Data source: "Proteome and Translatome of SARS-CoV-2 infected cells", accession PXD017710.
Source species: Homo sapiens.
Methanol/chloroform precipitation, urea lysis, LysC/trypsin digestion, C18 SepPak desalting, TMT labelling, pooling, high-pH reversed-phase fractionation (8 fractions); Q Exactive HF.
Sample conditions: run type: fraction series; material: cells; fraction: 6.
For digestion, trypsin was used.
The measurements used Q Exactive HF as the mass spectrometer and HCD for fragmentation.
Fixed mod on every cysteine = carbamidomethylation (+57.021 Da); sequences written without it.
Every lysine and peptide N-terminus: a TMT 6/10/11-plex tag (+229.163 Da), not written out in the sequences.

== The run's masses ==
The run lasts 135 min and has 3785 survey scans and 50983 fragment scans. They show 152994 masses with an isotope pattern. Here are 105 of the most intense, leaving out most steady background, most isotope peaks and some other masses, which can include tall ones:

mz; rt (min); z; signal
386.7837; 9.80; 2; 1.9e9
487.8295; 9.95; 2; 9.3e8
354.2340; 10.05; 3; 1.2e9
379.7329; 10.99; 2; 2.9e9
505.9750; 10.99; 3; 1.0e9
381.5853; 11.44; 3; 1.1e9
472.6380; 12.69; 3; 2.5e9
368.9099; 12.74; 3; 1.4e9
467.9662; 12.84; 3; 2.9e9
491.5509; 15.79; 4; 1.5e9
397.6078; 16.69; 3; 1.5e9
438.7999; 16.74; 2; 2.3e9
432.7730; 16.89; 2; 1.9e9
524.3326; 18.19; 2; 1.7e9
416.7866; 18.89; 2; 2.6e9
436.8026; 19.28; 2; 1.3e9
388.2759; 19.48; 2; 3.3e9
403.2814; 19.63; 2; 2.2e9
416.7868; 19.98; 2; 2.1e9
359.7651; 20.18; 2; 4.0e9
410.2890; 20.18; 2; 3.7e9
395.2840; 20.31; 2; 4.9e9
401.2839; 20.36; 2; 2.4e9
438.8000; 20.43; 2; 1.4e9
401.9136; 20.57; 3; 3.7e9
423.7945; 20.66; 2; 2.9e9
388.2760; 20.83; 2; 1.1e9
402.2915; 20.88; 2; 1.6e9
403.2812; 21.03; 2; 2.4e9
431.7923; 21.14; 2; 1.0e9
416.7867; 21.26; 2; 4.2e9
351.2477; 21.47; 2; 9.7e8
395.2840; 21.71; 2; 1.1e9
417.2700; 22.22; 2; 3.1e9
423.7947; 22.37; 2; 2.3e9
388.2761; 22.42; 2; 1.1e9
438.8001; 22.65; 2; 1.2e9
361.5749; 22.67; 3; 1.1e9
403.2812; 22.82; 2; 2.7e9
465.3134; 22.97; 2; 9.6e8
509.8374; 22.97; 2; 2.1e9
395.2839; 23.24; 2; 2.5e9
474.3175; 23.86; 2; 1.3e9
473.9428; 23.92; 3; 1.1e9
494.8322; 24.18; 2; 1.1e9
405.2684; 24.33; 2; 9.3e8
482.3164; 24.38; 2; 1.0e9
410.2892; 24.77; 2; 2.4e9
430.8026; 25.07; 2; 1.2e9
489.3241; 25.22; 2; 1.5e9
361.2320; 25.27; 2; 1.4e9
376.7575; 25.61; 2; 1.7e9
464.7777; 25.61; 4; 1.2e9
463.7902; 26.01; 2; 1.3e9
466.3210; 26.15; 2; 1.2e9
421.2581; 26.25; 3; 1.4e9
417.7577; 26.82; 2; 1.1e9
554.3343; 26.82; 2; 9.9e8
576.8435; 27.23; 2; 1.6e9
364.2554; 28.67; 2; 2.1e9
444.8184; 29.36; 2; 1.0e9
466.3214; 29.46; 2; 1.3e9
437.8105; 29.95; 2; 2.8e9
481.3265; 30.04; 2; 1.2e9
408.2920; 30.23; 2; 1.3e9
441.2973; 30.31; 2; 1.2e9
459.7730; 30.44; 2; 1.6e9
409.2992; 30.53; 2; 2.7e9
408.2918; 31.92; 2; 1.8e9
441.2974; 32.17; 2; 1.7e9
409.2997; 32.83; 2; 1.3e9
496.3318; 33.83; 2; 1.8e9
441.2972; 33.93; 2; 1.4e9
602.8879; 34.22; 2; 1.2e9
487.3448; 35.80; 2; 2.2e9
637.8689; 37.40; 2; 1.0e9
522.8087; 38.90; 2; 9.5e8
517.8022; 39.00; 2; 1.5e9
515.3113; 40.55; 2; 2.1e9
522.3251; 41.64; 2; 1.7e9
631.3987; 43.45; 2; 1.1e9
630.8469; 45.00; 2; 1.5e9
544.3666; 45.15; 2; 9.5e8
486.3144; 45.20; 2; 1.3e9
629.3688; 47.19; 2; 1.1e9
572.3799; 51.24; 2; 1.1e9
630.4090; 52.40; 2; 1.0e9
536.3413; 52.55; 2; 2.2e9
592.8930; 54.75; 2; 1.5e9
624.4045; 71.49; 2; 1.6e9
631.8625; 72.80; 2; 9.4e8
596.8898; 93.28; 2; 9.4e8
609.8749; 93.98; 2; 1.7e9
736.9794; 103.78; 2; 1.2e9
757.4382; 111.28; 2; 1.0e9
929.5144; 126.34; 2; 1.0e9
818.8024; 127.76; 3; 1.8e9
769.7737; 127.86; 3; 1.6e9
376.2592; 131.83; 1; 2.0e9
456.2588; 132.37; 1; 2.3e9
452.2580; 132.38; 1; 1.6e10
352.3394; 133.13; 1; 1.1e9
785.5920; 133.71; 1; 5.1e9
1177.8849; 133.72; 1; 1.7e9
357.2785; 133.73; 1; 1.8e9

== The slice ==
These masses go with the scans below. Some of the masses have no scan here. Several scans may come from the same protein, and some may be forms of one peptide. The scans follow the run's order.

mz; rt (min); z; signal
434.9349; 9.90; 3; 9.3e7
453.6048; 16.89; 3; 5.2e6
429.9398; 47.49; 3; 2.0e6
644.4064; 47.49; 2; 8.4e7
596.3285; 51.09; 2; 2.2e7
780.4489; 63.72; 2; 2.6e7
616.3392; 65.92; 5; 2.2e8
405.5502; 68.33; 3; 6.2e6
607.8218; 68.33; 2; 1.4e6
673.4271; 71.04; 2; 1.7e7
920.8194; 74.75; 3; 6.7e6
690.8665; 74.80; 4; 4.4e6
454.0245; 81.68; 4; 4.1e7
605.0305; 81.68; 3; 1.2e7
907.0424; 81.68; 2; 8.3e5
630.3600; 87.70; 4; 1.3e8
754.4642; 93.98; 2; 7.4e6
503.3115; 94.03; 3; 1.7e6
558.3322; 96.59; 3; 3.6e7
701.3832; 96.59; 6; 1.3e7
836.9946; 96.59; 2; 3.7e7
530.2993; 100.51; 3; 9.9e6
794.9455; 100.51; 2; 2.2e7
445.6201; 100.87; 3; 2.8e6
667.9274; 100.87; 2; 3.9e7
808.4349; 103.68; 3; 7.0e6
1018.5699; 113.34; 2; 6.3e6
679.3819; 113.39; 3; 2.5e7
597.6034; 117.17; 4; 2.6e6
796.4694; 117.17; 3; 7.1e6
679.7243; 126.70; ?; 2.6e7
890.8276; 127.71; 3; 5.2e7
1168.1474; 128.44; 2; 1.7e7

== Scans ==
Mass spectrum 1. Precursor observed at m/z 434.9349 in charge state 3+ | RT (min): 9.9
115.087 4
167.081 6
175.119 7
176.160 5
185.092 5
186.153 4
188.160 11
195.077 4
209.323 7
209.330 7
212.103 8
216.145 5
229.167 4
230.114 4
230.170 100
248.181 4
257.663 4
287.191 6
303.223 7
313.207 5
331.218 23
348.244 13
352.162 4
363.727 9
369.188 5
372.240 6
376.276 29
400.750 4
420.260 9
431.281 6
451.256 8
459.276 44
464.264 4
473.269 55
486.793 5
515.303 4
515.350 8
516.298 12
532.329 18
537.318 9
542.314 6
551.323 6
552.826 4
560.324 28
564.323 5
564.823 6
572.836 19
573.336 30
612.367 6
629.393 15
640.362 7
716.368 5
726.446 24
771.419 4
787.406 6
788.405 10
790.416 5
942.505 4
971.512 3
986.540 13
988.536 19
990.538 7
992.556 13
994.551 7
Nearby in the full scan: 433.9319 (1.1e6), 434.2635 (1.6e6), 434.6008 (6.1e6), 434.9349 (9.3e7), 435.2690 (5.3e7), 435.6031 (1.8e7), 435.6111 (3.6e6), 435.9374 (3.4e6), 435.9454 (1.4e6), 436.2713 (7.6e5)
Best hit: TQTPNRK (almost certain, 98%)
Ion assignments:
* 230.170 = whole tag
* 303.223 = a1
* 331.218 = b1
* 363.727 = y4-NH3(2+)
* 372.240 = y4(2+)
* 376.276 = y1
* 431.281 = a2
* 459.276 = b2
* 464.264 = b6(2+)
* 486.793 = y6(2+)
* 515.350 = y2-NH3
* 532.329 = a3
* 542.314 = b3-H2O
* 560.324 = b3
* 629.393 = y3-NH3
* 726.446 = y4-NH3
* 771.419 = b5

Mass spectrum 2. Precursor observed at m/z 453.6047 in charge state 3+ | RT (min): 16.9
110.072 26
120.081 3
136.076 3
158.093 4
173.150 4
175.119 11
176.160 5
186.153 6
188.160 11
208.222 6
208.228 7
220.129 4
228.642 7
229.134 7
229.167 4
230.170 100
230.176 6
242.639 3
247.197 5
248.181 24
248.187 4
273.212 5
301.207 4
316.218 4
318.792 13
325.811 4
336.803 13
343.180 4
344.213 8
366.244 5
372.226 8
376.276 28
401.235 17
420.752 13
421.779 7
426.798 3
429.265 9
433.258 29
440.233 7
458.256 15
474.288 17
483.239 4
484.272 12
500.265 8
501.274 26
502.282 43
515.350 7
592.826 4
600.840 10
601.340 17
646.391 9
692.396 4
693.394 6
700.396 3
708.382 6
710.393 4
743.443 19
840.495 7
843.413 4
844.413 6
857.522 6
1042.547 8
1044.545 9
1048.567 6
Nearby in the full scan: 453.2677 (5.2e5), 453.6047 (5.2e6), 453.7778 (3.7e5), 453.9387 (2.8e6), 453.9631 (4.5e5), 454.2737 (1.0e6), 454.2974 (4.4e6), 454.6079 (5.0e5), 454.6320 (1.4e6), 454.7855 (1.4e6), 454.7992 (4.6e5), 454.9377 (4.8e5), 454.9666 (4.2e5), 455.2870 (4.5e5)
Best hit: NGTPPMRK (highly likely, 95%)
Ion assignments:
* 230.170 = whole tag
* 316.218 = a1
* 344.213 = b1
* 372.226 = y4-NH3(2+)
* 376.276 = y1
* 401.235 = b2
* 420.752 = y5-NH3(2+)
* 429.265 = y5(2+)
* 474.288 = a3
* 484.272 = b3-H2O
* 502.282 = b3
* 515.350 = y2-NH3
* 646.391 = y3-NH3
* 743.443 = y4-NH3
* 840.495 = y5-NH3
* 857.522 = y5

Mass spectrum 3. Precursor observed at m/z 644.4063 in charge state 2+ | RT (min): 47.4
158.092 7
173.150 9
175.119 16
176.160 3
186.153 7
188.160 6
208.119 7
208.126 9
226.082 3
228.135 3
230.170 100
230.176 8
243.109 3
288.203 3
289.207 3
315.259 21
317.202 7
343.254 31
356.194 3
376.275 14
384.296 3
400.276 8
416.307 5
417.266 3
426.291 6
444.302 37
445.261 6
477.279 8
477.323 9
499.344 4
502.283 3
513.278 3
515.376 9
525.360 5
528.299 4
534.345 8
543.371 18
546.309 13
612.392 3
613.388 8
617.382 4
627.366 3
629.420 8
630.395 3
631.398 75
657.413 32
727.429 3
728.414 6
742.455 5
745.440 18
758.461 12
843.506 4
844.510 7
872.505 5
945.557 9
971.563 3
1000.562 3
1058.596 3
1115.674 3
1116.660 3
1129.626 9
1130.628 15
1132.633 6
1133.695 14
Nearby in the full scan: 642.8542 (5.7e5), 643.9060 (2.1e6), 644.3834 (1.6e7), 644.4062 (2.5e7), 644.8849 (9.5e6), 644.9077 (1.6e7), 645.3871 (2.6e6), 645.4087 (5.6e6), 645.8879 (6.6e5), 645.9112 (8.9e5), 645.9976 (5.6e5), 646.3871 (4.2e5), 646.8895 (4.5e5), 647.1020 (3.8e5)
Best hit: LTVNPGTK (almost certain, 99%)
Ion assignments:
* 230.170 = whole tag
* 315.259 = a1
* 343.254 = b1
* 376.275 = y1
* 416.307 = a2
* 426.291 = b2-H2O
* 444.302 = b2
* 477.323 = y2
* 515.376 = a3
* 525.360 = b3-H2O
* 534.345 = y3
* 543.371 = b3
* 613.388 = y4-H2O
* 629.420 = a4
* 631.398 = y4
* 657.413 = b4
* 727.429 = y5-H2O
* 728.414 = y5-NH3
* 745.440 = y5
* 844.510 = y6
* 945.557 = y7
Further peaks fit a co-eluting peptide: SQTVLNQLR, 2+, precursor 644.38. Ions: y1 175.119, y2 288.203, b2 445.261, b3 546.309, y6 742.455, b5 758.461, y7 843.506, b6 872.505, y8 971.563, b7 1000.562

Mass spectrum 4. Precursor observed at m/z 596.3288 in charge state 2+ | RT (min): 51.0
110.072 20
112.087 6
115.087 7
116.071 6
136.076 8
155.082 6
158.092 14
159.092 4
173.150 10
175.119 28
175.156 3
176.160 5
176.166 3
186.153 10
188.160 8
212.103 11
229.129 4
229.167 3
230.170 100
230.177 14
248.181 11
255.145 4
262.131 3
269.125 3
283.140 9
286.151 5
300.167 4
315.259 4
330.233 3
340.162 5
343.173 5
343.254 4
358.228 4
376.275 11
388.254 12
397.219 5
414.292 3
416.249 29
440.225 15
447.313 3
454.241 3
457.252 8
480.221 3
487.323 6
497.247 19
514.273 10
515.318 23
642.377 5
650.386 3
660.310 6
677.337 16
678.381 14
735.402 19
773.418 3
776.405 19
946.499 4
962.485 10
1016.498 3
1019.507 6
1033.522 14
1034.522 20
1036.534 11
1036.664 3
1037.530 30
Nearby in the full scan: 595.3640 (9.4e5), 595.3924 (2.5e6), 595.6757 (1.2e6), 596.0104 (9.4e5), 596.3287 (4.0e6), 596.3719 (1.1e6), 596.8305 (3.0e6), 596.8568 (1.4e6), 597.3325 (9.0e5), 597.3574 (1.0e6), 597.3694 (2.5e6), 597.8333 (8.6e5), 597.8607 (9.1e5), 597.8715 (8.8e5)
Best hit: WVYGPGGAR (almost certain, 99%)
Ion assignments:
* 112.087 = imm. R-NH3
* 136.076 = imm. Y
* 155.082 = int(GP)
* 158.092 = y1-NH3
* 159.092 = imm. W
* 175.119 = y1
* 212.103 = int(GPG)
* 229.129 = y5(2+)
* 230.170 = whole tag
* 269.125 = int(GPGG)
* 283.140 = int(PGGA)
* 286.151 = y3-NH3
* 343.173 = y4-NH3
* 388.254 = a1
* 416.249 = b1
* 440.225 = y5-NH3
* 457.252 = y5
* 487.323 = a2
* 497.247 = y6-NH3
* 514.273 = y6
* 515.318 = b2
* 650.386 = a3
* 660.310 = y7-NH3
* 677.337 = y7
* 678.381 = b3
* 735.402 = b4
* 776.405 = y8
* 946.499 = b7

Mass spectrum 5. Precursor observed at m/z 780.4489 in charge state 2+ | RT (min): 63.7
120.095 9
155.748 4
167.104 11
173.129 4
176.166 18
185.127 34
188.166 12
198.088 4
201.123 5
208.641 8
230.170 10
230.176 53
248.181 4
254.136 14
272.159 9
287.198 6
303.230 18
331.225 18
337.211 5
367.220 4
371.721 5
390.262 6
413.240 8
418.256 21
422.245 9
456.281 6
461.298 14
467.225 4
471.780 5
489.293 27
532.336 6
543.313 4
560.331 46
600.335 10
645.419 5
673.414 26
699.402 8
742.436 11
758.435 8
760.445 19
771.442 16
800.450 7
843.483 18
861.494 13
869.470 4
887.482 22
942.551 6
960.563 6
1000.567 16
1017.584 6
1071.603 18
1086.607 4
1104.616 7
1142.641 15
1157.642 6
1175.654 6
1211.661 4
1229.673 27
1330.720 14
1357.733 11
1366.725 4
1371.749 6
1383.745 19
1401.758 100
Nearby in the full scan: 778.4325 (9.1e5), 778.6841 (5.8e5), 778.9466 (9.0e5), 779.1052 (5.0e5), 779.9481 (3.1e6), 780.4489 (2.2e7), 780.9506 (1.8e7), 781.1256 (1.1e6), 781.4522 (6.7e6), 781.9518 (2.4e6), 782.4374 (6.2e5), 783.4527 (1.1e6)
Best hit: unknown

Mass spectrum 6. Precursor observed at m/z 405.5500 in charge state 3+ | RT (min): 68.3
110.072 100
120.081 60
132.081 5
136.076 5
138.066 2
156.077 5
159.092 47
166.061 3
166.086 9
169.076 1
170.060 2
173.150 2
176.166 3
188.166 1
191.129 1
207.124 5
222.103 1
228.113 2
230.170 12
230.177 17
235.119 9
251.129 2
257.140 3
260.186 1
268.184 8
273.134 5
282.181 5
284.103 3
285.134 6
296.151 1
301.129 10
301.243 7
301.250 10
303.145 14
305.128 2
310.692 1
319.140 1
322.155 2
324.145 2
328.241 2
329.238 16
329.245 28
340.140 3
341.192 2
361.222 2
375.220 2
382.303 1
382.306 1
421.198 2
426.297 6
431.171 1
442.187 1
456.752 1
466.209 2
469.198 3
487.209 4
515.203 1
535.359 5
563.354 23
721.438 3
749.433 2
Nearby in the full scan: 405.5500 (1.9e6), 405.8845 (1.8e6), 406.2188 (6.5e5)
Best hit: VPHWYHF (highly likely, 95%)
Ion assignments:
* 110.072 = imm. H
* 120.081 = imm. F
* 136.076 = imm. Y
* 159.092 = imm. W
* 166.086 = y1
* 207.124 = int(PH-CO)
* 230.170 = whole tag
* 235.119 = int(PH)
* 273.134 = int(YH-CO)
* 282.181 = b3(2+)
* 285.134 = y2-H2O
* 296.151 = int(HW-CO)
* 301.129 = int(YH)
* 301.243 = a1
* 303.145 = y2
* 324.145 = int(HW)
* 329.238 = b1
* 375.220 = b4(2+)
* 421.198 = int(PHW)
* 426.297 = b2
* 456.752 = b5(2+)
* 466.209 = y3
* 487.209 = int(HWY)
* 535.359 = a3
* 563.354 = b3
* 721.438 = a4
* 749.433 = b4

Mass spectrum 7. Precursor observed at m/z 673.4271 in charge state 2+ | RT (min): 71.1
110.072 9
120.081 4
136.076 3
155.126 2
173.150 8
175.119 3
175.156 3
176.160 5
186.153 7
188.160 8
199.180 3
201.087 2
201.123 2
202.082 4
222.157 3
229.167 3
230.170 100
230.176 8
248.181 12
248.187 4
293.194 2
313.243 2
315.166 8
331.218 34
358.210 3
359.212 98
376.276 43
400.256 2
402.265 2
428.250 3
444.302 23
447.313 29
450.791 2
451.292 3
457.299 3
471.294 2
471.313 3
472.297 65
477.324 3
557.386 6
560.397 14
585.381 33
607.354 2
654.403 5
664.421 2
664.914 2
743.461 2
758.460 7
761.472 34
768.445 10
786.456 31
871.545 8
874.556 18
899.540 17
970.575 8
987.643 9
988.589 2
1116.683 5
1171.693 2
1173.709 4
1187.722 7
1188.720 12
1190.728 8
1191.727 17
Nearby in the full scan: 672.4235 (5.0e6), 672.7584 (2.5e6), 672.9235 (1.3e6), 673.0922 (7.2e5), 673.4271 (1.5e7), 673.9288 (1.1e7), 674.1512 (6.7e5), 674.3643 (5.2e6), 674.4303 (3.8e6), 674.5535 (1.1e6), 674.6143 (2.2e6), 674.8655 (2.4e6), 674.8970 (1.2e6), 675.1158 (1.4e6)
Best hit: EIISNLAK (almost certain, 99%)
Ion assignments:
* 201.123 = int(IS)
* 202.082 = int(SN)
* 230.170 = whole tag
* 315.166 = int(ISN)
* 331.218 = a1
* 359.212 = b1
* 376.276 = y1
* 428.250 = int(IISN)
* 444.302 = a2
* 447.313 = y2
* 472.297 = b2
* 557.386 = a3
* 560.397 = y3
* 585.381 = b3
* 654.403 = b4-H2O
* 664.421 = p-H2O(2+)
* 664.914 = p-NH3(2+)
* 743.461 = y5-H2O
* 758.460 = a5
* 761.472 = y5
* 768.445 = b5-H2O
* 786.456 = b5
* 871.545 = a6
* 874.556 = y6
* 899.540 = b6
* 970.575 = b7
* 987.643 = y7

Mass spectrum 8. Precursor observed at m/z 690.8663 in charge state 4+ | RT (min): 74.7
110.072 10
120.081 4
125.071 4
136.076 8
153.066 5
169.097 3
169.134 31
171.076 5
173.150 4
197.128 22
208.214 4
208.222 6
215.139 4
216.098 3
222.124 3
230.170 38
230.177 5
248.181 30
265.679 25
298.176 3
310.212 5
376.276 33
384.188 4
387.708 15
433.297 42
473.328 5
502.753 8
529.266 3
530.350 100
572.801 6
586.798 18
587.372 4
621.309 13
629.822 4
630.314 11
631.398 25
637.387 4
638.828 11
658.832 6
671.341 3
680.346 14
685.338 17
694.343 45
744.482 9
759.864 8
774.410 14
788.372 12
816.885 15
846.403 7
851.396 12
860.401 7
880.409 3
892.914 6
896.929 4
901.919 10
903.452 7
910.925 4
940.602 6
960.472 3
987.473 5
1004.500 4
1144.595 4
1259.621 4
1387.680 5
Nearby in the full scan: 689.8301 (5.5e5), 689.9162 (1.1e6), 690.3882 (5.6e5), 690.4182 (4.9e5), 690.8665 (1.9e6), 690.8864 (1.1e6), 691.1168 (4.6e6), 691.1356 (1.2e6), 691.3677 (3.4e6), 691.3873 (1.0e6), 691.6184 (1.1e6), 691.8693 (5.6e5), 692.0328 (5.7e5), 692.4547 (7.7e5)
Best hit: SRWDETPASQMGGSTPVLTPGK (almost certain, 99%)
Ion assignments:
* 169.097 = int(PA)
* 169.134 = int(PV-CO)
* 197.128 = int(PV)
* 215.139 = int(LT)
* 216.098 = int(SQ)
* 230.170 = whole tag
* 265.679 = y3(2+)
* 298.176 = int(TPV)
* 310.212 = int(PVL)
* 376.276 = y1
* 384.188 = int(PASQ)
* 387.708 = b4(2+)
* 433.297 = y2
* 502.753 = b6(2+)
* 530.350 = y3
* 586.798 = b8(2+)
* 621.309 = b9-H2O(2+)
* 630.314 = b9(2+)
* 631.398 = y4
* 685.338 = b10-H2O(2+)
* 694.343 = b10(2+)
* 744.482 = y5
* 759.864 = b11(2+)
* 774.410 = b4
* 788.372 = b12(2+)
* 816.885 = b13(2+)
* 851.396 = b14-H2O(2+)
* 860.401 = b14(2+)
* 901.919 = b15-H2O(2+)
* 903.452 = b5
* 910.925 = b15(2+)
* 940.602 = y7
* 987.473 = b6-NH3
* 1004.500 = b6
* 1259.621 = b9
* 1387.680 = b10

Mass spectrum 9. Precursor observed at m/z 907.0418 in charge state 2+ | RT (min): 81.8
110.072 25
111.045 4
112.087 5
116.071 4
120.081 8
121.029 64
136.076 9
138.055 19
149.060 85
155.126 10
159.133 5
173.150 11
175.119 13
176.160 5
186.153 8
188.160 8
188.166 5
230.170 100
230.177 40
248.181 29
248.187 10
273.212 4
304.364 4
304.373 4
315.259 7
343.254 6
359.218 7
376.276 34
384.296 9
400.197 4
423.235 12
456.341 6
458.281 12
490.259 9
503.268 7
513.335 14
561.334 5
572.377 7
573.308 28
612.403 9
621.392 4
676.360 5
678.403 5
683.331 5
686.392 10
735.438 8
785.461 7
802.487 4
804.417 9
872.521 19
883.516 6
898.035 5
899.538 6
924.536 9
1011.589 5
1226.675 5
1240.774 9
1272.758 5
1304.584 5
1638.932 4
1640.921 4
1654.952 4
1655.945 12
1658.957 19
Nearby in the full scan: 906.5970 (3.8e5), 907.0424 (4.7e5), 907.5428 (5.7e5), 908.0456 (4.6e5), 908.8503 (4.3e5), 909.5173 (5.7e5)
Best hit: LDDLVRPYVHK (almost certain, 99%)
Ion assignments:
* 110.072 = imm. H
* 112.087 = imm. R-NH3
* 136.076 = imm. Y
* 230.170 = whole tag
* 315.259 = a1
* 343.254 = b1
* 376.276 = y1
* 400.197 = int(YVH)
* 458.281 = b2
* 513.335 = y2
* 573.308 = b3
* 612.403 = y3
* 678.403 = y9(2+)
* 686.392 = b4
* 785.461 = b5
* 872.521 = y5
* 898.035 = p-H2O(2+)
* 924.536 = b6-NH3
* 1011.589 = y6-NH3
* 1240.774 = y8

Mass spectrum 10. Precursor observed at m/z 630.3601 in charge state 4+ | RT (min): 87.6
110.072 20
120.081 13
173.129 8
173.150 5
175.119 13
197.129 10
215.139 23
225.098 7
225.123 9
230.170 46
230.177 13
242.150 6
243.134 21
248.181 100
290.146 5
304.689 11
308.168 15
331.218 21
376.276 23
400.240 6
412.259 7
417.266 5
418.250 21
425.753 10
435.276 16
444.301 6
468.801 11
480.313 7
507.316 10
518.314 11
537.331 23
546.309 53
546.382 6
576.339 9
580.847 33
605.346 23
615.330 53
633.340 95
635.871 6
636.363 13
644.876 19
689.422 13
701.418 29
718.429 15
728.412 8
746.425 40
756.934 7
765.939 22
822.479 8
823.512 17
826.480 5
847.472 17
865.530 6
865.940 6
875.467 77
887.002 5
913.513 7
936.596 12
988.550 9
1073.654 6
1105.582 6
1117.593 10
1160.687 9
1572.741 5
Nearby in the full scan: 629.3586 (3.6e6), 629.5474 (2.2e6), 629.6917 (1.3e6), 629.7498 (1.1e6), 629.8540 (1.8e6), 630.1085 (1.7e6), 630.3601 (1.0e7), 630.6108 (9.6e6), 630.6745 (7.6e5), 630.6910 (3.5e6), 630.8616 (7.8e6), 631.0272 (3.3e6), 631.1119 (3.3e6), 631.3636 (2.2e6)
Best hit: no confident match

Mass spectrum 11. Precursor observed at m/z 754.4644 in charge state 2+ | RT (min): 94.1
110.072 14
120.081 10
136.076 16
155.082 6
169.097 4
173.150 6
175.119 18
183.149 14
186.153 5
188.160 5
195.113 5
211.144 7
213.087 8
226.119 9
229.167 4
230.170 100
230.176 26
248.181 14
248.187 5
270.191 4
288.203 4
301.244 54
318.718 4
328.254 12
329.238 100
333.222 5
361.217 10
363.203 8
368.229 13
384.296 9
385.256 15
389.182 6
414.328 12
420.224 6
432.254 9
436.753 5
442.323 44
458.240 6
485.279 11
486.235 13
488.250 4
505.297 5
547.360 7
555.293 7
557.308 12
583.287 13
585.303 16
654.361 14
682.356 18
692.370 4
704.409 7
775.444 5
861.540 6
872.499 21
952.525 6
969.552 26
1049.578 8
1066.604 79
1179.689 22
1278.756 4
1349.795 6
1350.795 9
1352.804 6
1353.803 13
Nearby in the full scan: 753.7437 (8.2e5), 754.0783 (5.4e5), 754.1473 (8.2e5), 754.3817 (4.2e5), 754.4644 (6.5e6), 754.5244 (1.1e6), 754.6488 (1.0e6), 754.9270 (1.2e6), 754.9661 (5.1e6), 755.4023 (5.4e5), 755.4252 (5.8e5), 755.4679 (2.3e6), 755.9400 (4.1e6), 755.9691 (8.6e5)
Best hit: VLPPPAGYVPIR (almost certain, 99%)
Ion assignments:
* 136.076 = imm. Y
* 169.097 = int(PA)
* 175.119 = y1
* 183.149 = int(LP-CO)
* 195.113 = int(PP)
* 211.144 = int(LP)
* 226.119 = int(PAG)
* 230.170 = whole tag
* 270.191 = y2-H2O
* 288.203 = y2
* 301.244 = a1
* 329.238 = b1
* 363.203 = int(PPPA)
* 368.229 = y3-NH3
* 385.256 = y3
* 389.182 = int(PAGY)
* 414.328 = a2
* 420.224 = int(PPPAG)
* 436.753 = y8(2+)
* 442.323 = b2
* 485.279 = y9(2+)
* 486.235 = int(PPAGY)
* 488.250 = int(PAGYV)
* 583.287 = int(PPPAGY)
* 585.303 = int(PPAGYV)
* 704.409 = y6
* 775.444 = y7
* 861.540 = b7
* 872.499 = y8
* 952.525 = y9-NH3
* 969.552 = y9
* 1049.578 = y10-NH3
* 1066.604 = y10
* 1179.689 = y11

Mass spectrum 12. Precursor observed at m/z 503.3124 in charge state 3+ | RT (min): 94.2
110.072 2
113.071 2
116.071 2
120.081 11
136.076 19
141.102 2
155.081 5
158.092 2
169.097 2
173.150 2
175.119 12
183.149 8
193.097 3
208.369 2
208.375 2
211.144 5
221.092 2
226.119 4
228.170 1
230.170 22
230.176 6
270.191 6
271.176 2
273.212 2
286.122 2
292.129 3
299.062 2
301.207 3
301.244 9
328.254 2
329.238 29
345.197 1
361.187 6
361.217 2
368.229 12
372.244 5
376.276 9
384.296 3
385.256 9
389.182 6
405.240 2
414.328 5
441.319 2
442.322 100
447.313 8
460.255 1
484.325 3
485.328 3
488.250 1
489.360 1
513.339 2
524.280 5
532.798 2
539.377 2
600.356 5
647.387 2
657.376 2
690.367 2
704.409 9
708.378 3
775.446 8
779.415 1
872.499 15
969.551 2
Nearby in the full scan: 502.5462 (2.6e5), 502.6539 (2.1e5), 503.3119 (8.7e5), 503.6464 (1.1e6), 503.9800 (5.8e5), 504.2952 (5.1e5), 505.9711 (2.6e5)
Same neutral mass as scan 11, at another charge and at about the same time. Recurring here: that scan's b1, b2, y1, y3, y6, y7, y8 and y9.
Best hit: VLPPPAGYVPIR (almost certain, 99%)
Ion assignments:
* 136.076 = imm. Y
* 141.102 = int(PA-CO)
* 158.092 = y1-NH3
* 169.097 = int(PA)
* 175.119 = y1
* 183.149 = int(LP-CO)
* 193.097 = int(GY-CO)
* 211.144 = int(LP)
* 221.092 = int(GY)
* 226.119 = int(PAG)
* 230.170 = whole tag
* 270.191 = y2-H2O
* 271.176 = y2-NH3
* 292.129 = int(AGY)
* 301.244 = a1
* 329.238 = b1
* 368.229 = y3-NH3
* 385.256 = y3
* 389.182 = int(PAGY)
* 414.328 = a2
* 442.322 = b2
* 484.325 = y4
* 488.250 = int(PAGYV)
* 539.377 = b3
* 647.387 = y5
* 704.409 = y6
* 775.446 = y7
* 872.499 = y8
* 969.551 = y9

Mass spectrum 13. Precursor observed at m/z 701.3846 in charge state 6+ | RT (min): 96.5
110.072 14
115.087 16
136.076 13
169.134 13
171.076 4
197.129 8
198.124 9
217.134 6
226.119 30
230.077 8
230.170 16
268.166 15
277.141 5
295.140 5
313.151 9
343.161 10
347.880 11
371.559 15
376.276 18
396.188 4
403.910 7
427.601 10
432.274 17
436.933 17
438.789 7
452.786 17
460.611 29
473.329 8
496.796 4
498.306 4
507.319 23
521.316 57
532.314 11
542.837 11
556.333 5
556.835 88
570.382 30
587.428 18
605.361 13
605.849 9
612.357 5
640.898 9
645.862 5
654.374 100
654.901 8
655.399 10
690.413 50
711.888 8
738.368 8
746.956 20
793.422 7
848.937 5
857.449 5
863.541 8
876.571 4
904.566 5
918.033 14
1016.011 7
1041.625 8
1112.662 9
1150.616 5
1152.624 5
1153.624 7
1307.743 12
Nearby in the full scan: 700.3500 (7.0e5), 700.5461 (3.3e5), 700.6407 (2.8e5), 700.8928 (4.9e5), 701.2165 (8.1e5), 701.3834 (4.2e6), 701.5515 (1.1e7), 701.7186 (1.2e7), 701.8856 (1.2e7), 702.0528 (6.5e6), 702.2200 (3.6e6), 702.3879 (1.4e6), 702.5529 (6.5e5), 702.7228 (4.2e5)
Best hit: KPGYHAPVALLNDIPQSTEQYDPFAEHRPPK (almost certain, 99%)
Ion assignments:
* 110.072 = imm. H
* 136.076 = imm. Y
* 169.134 = int(PV-CO)
* 197.129 = int(PV)
* 198.124 = int(PQ-CO)
* 226.119 = int(PQ)
* 230.077 = int(ND)
* 230.170 = whole tag
* 268.166 = int(APV)
* 295.140 = int(PQS-H2O)
* 313.151 = int(PQS)
* 343.161 = int(LND)
* 347.880 = b5(3+)
* 371.559 = b6(3+)
* 376.276 = y1
* 403.910 = b7(3+)
* 432.274 = y5(2+)
* 436.933 = b8(3+)
* 452.786 = b4(2+)
* 460.611 = b9(3+)
* 473.329 = y2
* 496.796 = y6(2+)
* 498.306 = b10(3+)
* 521.316 = b5(2+)
* 532.314 = y7(2+)
* 556.835 = b6(2+)
* 570.382 = y3
* 587.428 = b1
* 605.361 = b7(2+)
* 605.849 = y8(2+)
* 612.357 = b13(3+)
* 645.862 = y9-NH3(2+)
* 654.374 = y9(2+)
* 654.901 = b8(2+)
* 655.399 = b8(2+) iso1
* 690.413 = b9(2+)
* 711.888 = y10(2+)
* 738.368 = int(PFAEHR)
* 746.956 = b10(2+)
* 793.422 = y11(2+)
* 848.937 = y12-NH3(2+)
* 857.449 = y12(2+)
* 863.541 = y5
* 876.571 = a4
* 904.566 = b4
* 918.033 = b13(2+)
* 1016.011 = y15(2+)
* 1041.625 = b5
* 1112.662 = b6
* 1307.743 = y9

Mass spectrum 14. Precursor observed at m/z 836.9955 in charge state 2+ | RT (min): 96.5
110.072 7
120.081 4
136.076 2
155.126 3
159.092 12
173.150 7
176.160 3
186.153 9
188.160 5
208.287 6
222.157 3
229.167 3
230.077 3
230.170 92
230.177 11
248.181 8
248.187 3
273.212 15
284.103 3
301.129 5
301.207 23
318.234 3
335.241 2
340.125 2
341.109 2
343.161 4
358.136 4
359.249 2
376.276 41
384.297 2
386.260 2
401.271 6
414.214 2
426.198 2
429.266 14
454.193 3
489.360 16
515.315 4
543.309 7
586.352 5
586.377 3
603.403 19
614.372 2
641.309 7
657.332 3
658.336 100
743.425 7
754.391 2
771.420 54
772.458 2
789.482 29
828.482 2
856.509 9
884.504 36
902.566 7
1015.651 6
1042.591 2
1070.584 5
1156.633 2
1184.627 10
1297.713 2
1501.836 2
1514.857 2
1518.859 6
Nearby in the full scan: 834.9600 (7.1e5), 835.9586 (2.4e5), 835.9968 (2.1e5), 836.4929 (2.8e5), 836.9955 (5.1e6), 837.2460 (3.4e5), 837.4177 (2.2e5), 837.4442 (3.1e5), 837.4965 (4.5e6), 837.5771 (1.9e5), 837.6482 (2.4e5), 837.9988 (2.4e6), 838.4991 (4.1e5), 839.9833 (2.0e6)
Best hit: AQNDLIWNIK (almost certain, 99%)
Ion assignments:
* 159.092 = imm. W
* 230.077 = int(ND)
* 230.170 = whole tag
* 273.212 = a1
* 301.129 = int(WN)
* 301.207 = b1
* 343.161 = int(NDL)
* 358.136 = int(QND)
* 359.249 = y1-NH3
* 376.276 = y1
* 401.271 = a2
* 414.214 = int(IWN)
* 429.266 = b2
* 489.360 = y2
* 515.315 = a3
* 543.309 = b3
* 586.377 = y3-NH3
* 603.403 = y3
* 641.309 = b4-NH3
* 658.336 = b4
* 743.425 = a5
* 754.391 = b5-NH3
* 771.420 = b5
* 772.458 = y4-NH3
* 789.482 = y4
* 828.482 = p-NH3(2+)
* 856.509 = a6
* 884.504 = b6
* 902.566 = y5
* 1015.651 = y6
* 1042.591 = a7
* 1070.584 = b7
* 1156.633 = a8
* 1184.627 = b8
* 1297.713 = b9

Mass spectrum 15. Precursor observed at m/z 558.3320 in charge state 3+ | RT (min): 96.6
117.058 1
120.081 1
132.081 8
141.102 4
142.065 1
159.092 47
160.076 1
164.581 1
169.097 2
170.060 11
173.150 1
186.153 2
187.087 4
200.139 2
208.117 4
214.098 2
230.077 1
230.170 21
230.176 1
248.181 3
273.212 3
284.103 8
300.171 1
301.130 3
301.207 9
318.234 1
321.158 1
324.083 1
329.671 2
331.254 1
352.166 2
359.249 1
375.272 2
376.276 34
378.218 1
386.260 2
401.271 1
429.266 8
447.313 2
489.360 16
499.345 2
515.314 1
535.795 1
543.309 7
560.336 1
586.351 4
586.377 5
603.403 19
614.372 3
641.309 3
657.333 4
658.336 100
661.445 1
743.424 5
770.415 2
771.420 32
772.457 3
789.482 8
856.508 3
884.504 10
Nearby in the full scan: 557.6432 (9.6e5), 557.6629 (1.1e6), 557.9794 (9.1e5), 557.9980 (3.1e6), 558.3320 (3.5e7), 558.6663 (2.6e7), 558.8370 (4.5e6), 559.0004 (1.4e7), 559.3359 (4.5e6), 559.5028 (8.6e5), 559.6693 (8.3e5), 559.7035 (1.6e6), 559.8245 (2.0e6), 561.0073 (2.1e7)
The same neutral mass as scan 14, at another charge and at about the same time. Shared peaks include scan 14's b3, b4, b5, b6, y1, y2, y3 and y4.
Best hit: AQNDLIWNIK (almost certain, 99%)
Ion assignments:
* 159.092 = imm. W
* 230.077 = int(ND)
* 230.170 = whole tag
* 273.212 = a1
* 300.171 = int(IW)
* 301.130 = int(WN)
* 301.207 = b1
* 359.249 = y1-NH3
* 376.276 = y1
* 401.271 = a2
* 429.266 = b2
* 489.360 = y2
* 515.314 = a3
* 543.309 = b3
* 586.377 = y3-NH3
* 603.403 = y3
* 641.309 = b4-NH3
* 658.336 = b4
* 743.424 = a5
* 771.420 = b5
* 772.457 = y4-NH3
* 789.482 = y4
* 856.508 = a6
* 884.504 = b6

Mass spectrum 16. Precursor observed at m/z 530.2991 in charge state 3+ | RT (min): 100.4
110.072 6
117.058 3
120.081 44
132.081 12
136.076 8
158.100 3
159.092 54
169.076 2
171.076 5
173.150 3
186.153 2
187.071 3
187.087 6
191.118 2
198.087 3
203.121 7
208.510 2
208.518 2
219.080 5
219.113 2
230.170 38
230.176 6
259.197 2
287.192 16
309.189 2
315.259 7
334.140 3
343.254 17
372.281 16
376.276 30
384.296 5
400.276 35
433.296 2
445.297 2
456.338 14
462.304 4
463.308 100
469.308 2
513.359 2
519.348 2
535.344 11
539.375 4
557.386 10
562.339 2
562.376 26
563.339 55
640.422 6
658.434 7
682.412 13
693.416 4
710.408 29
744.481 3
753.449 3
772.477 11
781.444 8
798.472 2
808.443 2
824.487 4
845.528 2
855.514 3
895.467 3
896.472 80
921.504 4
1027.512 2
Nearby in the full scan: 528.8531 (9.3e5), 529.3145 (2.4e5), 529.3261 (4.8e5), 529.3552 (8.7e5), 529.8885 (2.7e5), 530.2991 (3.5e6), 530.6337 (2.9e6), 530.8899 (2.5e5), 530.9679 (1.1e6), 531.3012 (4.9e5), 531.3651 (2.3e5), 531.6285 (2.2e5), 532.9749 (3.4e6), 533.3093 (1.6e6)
Best hit: GIYFADMVSK (almost certain, 99%)
Ion assignments:
* 120.081 = imm. F
* 136.076 = imm. Y
* 187.071 = int(AD)
* 191.118 = int(FA-CO)
* 219.113 = int(FA)
* 230.170 = whole tag
* 259.197 = a1
* 287.192 = b1
* 334.140 = int(FAD)
* 372.281 = a2
* 376.276 = y1
* 400.276 = b2
* 445.297 = y2-H2O
* 463.308 = y2
* 535.344 = a3
* 562.376 = y3
* 563.339 = b3
* 682.412 = a4
* 693.416 = y4
* 710.408 = b4
* 753.449 = a5
* 781.444 = b5
* 808.443 = y5
* 896.472 = b6
* 1027.512 = b7

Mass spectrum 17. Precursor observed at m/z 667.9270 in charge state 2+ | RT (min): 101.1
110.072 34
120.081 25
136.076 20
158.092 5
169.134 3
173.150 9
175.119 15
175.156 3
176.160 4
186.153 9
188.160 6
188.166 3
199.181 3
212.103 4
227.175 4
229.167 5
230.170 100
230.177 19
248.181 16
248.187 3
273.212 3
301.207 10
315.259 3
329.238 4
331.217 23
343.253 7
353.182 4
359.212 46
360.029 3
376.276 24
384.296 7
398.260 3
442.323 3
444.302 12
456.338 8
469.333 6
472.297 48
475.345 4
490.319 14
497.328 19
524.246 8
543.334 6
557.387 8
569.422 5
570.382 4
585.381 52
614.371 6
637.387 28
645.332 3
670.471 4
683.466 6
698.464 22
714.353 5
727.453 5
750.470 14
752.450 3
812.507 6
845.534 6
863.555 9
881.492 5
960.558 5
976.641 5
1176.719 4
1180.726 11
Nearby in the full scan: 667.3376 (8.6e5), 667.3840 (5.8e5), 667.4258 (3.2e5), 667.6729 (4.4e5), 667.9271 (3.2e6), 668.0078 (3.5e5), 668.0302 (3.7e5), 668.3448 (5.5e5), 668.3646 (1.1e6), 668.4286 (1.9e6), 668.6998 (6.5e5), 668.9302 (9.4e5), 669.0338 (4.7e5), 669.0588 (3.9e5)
Best hit: ELLIFNK (almost certain, 99%)
Ion assignments:
* 120.081 = imm. F
* 199.181 = int(LL-CO)
* 227.175 = int(LL)
* 230.170 = whole tag
* 331.217 = a1
* 359.212 = b1
* 376.276 = y1
* 444.302 = a2
* 472.297 = b2
* 490.319 = y2
* 557.387 = a3
* 585.381 = b3
* 637.387 = y3
* 670.471 = a4
* 698.464 = b4
* 750.470 = y4
* 845.534 = b5
* 863.555 = y5
* 976.641 = y6

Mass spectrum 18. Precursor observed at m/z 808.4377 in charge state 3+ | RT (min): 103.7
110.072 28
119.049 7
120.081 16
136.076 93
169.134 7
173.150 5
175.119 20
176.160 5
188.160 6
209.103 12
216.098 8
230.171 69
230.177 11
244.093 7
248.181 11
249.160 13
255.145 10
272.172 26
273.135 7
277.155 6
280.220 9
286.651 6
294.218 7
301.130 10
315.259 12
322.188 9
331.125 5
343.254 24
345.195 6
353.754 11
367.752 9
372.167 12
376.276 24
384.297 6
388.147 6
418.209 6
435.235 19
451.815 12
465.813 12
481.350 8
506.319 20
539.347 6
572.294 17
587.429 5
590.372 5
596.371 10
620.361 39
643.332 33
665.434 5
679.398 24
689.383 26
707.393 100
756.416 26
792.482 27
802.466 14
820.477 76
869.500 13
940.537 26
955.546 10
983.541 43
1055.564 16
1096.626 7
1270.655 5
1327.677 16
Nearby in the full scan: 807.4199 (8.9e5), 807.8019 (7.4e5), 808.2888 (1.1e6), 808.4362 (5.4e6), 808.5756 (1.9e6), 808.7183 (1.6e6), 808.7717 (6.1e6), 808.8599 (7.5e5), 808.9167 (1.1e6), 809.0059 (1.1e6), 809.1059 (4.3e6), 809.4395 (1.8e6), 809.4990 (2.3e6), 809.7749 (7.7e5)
Best hit: IYNSIYIGSQDALIAHYPR (almost certain, 99%)
Ion assignments:
* 110.072 = imm. H
* 136.076 = imm. Y
* 175.119 = y1
* 209.103 = int(AH)
* 216.098 = int(SQ)
* 230.171 = whole tag
* 244.093 = int(QD)
* 249.160 = int(IY-CO)
* 255.145 = y2-NH3
* 272.172 = y2
* 273.135 = int(HY-CO)
* 277.155 = int(IY)
* 286.651 = y4(2+)
* 301.130 = int(HY)
* 315.259 = a1
* 322.188 = int(IAH)
* 331.125 = int(SQD)
* 343.254 = b1
* 372.167 = int(AHY)
* 388.147 = int(GSQD)
* 418.209 = y3-NH3
* 435.235 = y3
* 506.319 = b2
* 572.294 = y4
* 620.361 = b3
* 643.332 = y5
* 679.398 = a4
* 689.383 = b4-H2O
* 707.393 = b4
* 756.416 = y6
* 792.482 = a5
* 802.466 = b5-H2O
* 820.477 = b5
* 869.500 = y7
* 940.537 = y8
* 955.546 = a6
* 983.541 = b6
* 1055.564 = y9
* 1096.626 = b7
* 1270.655 = y11
* 1327.677 = y12

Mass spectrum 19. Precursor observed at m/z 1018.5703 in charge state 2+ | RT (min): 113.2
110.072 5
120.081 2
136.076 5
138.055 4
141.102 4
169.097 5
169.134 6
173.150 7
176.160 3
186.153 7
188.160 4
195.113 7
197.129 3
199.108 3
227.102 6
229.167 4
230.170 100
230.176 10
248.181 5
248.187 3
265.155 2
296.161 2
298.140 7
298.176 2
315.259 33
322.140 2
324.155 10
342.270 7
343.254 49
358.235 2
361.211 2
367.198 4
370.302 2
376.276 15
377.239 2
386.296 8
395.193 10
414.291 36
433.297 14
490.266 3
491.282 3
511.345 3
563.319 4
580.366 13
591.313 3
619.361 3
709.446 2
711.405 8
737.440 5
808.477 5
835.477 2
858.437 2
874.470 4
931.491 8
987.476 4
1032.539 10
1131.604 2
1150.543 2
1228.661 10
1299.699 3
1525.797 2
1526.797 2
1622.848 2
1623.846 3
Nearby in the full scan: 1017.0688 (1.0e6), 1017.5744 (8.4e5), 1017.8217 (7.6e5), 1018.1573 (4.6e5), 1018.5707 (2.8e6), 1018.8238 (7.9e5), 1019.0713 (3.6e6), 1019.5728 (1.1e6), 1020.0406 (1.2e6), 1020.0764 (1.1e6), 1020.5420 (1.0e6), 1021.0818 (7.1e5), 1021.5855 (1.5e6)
Best hit: IAPPEAPVTGYMFGK (almost certain, 99%)
Ion assignments:
* 120.081 = imm. F
* 136.076 = imm. Y
* 141.102 = int(AP-CO)
* 169.097 = int(AP)
* 169.134 = int(PV-CO)
* 195.113 = int(PP)
* 197.129 = int(PV)
* 199.108 = int(PE-CO)
* 227.102 = int(PE)
* 230.170 = whole tag
* 298.140 = int(PEA)
* 298.176 = int(PVT)
* 315.259 = a1
* 322.140 = int(TGY)
* 324.155 = int(PPE)
* 343.254 = b1
* 376.276 = y1
* 386.296 = a2
* 395.193 = int(APPE)
* 414.291 = b2
* 433.297 = y2
* 511.345 = b3
* 580.366 = y3
* 591.313 = int(PPEAPV)
* 709.446 = a5
* 711.405 = y4
* 737.440 = b5
* 808.477 = b6
* 874.470 = y5
* 931.491 = y6
* 1032.539 = y7
* 1131.604 = y8
* 1228.661 = y9
* 1299.699 = y10
* 1525.797 = y12
* 1526.797 = y12 iso1
* 1622.848 = y13
* 1623.846 = y13 iso1

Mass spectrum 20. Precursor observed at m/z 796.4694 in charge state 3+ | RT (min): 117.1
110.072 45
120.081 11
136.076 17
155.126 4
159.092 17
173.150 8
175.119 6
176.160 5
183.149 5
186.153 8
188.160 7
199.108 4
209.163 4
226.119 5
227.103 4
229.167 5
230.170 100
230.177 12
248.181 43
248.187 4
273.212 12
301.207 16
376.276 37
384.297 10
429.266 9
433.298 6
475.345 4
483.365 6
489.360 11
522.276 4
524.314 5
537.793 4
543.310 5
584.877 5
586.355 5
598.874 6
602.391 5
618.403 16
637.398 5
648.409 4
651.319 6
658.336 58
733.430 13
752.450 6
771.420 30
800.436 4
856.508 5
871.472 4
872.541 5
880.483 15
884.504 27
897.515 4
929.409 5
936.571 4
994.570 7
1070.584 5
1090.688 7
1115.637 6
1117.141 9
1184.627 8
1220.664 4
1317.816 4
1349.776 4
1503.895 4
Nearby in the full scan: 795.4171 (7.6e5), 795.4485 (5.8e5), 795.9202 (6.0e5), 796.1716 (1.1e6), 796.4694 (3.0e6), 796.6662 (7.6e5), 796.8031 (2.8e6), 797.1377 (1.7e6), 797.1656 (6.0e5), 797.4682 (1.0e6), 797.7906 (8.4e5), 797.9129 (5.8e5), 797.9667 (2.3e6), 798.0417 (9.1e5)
Against scan 14, this peptide measures about 714.41 Da heavier. The peaks in common include scan 14's b3, b4, b5, b6, b7, b8, y1 and y2. Shifted by that mass: scan 14's y3 to 1317.816 (y7 here), y4 to 1503.895 (y8 here).
Best hit: AQNDLIWNIKDELK (almost certain, 99%)
Ion assignments:
* 159.092 = imm. W
* 230.170 = whole tag
* 273.212 = a1
* 301.207 = b1
* 376.276 = y1
* 429.266 = b2
* 489.360 = y2
* 543.310 = b3
* 602.391 = y6(2+)
* 618.403 = y3
* 658.336 = b4
* 733.430 = y4
* 752.450 = y8(2+)
* 771.420 = b5
* 856.508 = a6
* 884.504 = b6
* 1070.584 = b7
* 1090.688 = y5
* 1184.627 = b8
* 1317.816 = y7
* 1503.895 = y8

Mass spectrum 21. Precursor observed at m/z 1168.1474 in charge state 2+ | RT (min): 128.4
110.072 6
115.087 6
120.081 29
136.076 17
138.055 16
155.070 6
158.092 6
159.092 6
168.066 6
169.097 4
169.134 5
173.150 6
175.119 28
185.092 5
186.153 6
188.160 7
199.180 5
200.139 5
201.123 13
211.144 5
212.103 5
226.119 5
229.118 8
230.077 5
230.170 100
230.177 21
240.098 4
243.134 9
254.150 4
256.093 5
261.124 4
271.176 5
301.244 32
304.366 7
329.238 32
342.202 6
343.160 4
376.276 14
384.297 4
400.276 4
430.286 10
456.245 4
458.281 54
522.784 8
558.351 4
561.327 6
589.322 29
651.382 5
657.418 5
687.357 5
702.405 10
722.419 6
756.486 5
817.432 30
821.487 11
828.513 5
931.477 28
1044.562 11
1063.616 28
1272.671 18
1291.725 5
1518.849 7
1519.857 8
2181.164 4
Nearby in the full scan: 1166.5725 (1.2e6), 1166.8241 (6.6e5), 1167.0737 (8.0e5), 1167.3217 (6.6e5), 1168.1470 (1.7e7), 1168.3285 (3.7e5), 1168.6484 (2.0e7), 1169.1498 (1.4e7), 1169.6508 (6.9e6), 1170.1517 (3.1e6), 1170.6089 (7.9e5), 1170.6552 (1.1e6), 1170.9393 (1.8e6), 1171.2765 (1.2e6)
Best hit: VEMLDNLLDIEVAYSLLR (almost certain, 99%)
Ion assignments:
* 136.076 = imm. Y
* 158.092 = y1-NH3
* 175.119 = y1
* 201.123 = int(SL)
* 229.118 = int(LD)
* 230.077 = int(DN)
* 230.170 = whole tag
* 243.134 = int(IE)
* 271.176 = y2-NH3
* 301.244 = a1
* 329.238 = b1
* 342.202 = int(LLD)
* 343.160 = int(LDN)
* 430.286 = a2
* 456.245 = int(LDNL)
* 458.281 = b2
* 561.327 = a3
* 589.322 = b3
* 651.382 = y5
* 702.405 = b4
* 722.419 = y6
* 817.432 = b5
* 821.487 = y7
* 931.477 = b6
* 1044.562 = b7
* 1063.616 = y9
* 1272.671 = b9
* 1291.725 = y11
* 1518.849 = y13
* 1519.857 = y13 iso1

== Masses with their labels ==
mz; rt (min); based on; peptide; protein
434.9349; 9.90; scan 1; TQTPNRK; PARP1
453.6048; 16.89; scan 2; NGTPPMRK; SF3B1
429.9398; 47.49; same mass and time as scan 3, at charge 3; LTVNPGTK; PARP1
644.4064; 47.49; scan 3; LTVNPGTK; PARP1
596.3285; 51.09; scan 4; WVYGPGGAR; DCTN3
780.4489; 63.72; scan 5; unknown; -
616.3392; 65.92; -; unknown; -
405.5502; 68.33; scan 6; VPHWYHF; PARP1
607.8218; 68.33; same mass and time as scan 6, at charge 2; VPHWYHF; PARP1
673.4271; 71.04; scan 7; EIISNLAK; SF3B1
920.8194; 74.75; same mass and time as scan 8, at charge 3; SRWDETPASQMGGSTPVLTPGK; SF3B1
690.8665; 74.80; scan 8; SRWDETPASQMGGSTPVLTPGK; SF3B1
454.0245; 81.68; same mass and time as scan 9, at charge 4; LDDLVRPYVHK; SF3B1
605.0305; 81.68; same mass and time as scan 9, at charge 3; LDDLVRPYVHK; SF3B1
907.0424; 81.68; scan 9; LDDLVRPYVHK; SF3B1
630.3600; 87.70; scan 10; unknown; -
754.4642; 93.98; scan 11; VLPPPAGYVPIR; SF3B1
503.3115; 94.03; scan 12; VLPPPAGYVPIR; SF3B1
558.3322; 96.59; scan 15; AQNDLIWNIK; PARP1
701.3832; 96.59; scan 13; KPGYHAPVALLNDIPQSTEQYDPFAEHRPPK; SF3B1
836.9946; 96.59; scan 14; AQNDLIWNIK; PARP1
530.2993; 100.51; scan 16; GIYFADMVSK; PARP1
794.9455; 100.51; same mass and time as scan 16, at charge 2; GIYFADMVSK; PARP1
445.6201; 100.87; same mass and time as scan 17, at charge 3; ELLIFNK; PARP1
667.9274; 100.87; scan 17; ELLIFNK; PARP1
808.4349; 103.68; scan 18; IYNSIYIGSQDALIAHYPR; SF3B1
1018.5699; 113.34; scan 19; IAPPEAPVTGYMFGK; PARP1
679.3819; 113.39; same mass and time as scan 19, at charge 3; IAPPEAPVTGYMFGK; PARP1
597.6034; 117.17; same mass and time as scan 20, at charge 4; AQNDLIWNIKDELK; PARP1
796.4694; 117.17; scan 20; AQNDLIWNIKDELK; PARP1
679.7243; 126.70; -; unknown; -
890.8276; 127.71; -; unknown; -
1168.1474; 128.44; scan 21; VEMLDNLLDIEVAYSLLR; PARP1

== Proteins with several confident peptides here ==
- Scans 1, 3, 6, 14, 15, 16, 17, 19, 20 and 21: 9 peptides of Poly [ADP-ribose] polymerase 1 (PARP1, P09874). These scans cover residues 48-54, 240-253, 263-269, 325-331, 655-662, 762-779 and 879-903 of its 1014 residues.
- Scans 2, 7, 8, 9, 11, 12, 13 and 18: 7 peptides of Splicing factor 3B subunit 1 (SF3B1, O75533). These scans cover residues 81-111, 336-357, 414-425, 506-513, 563-573, 595-602 and 1268-1286 of its 1304 residues.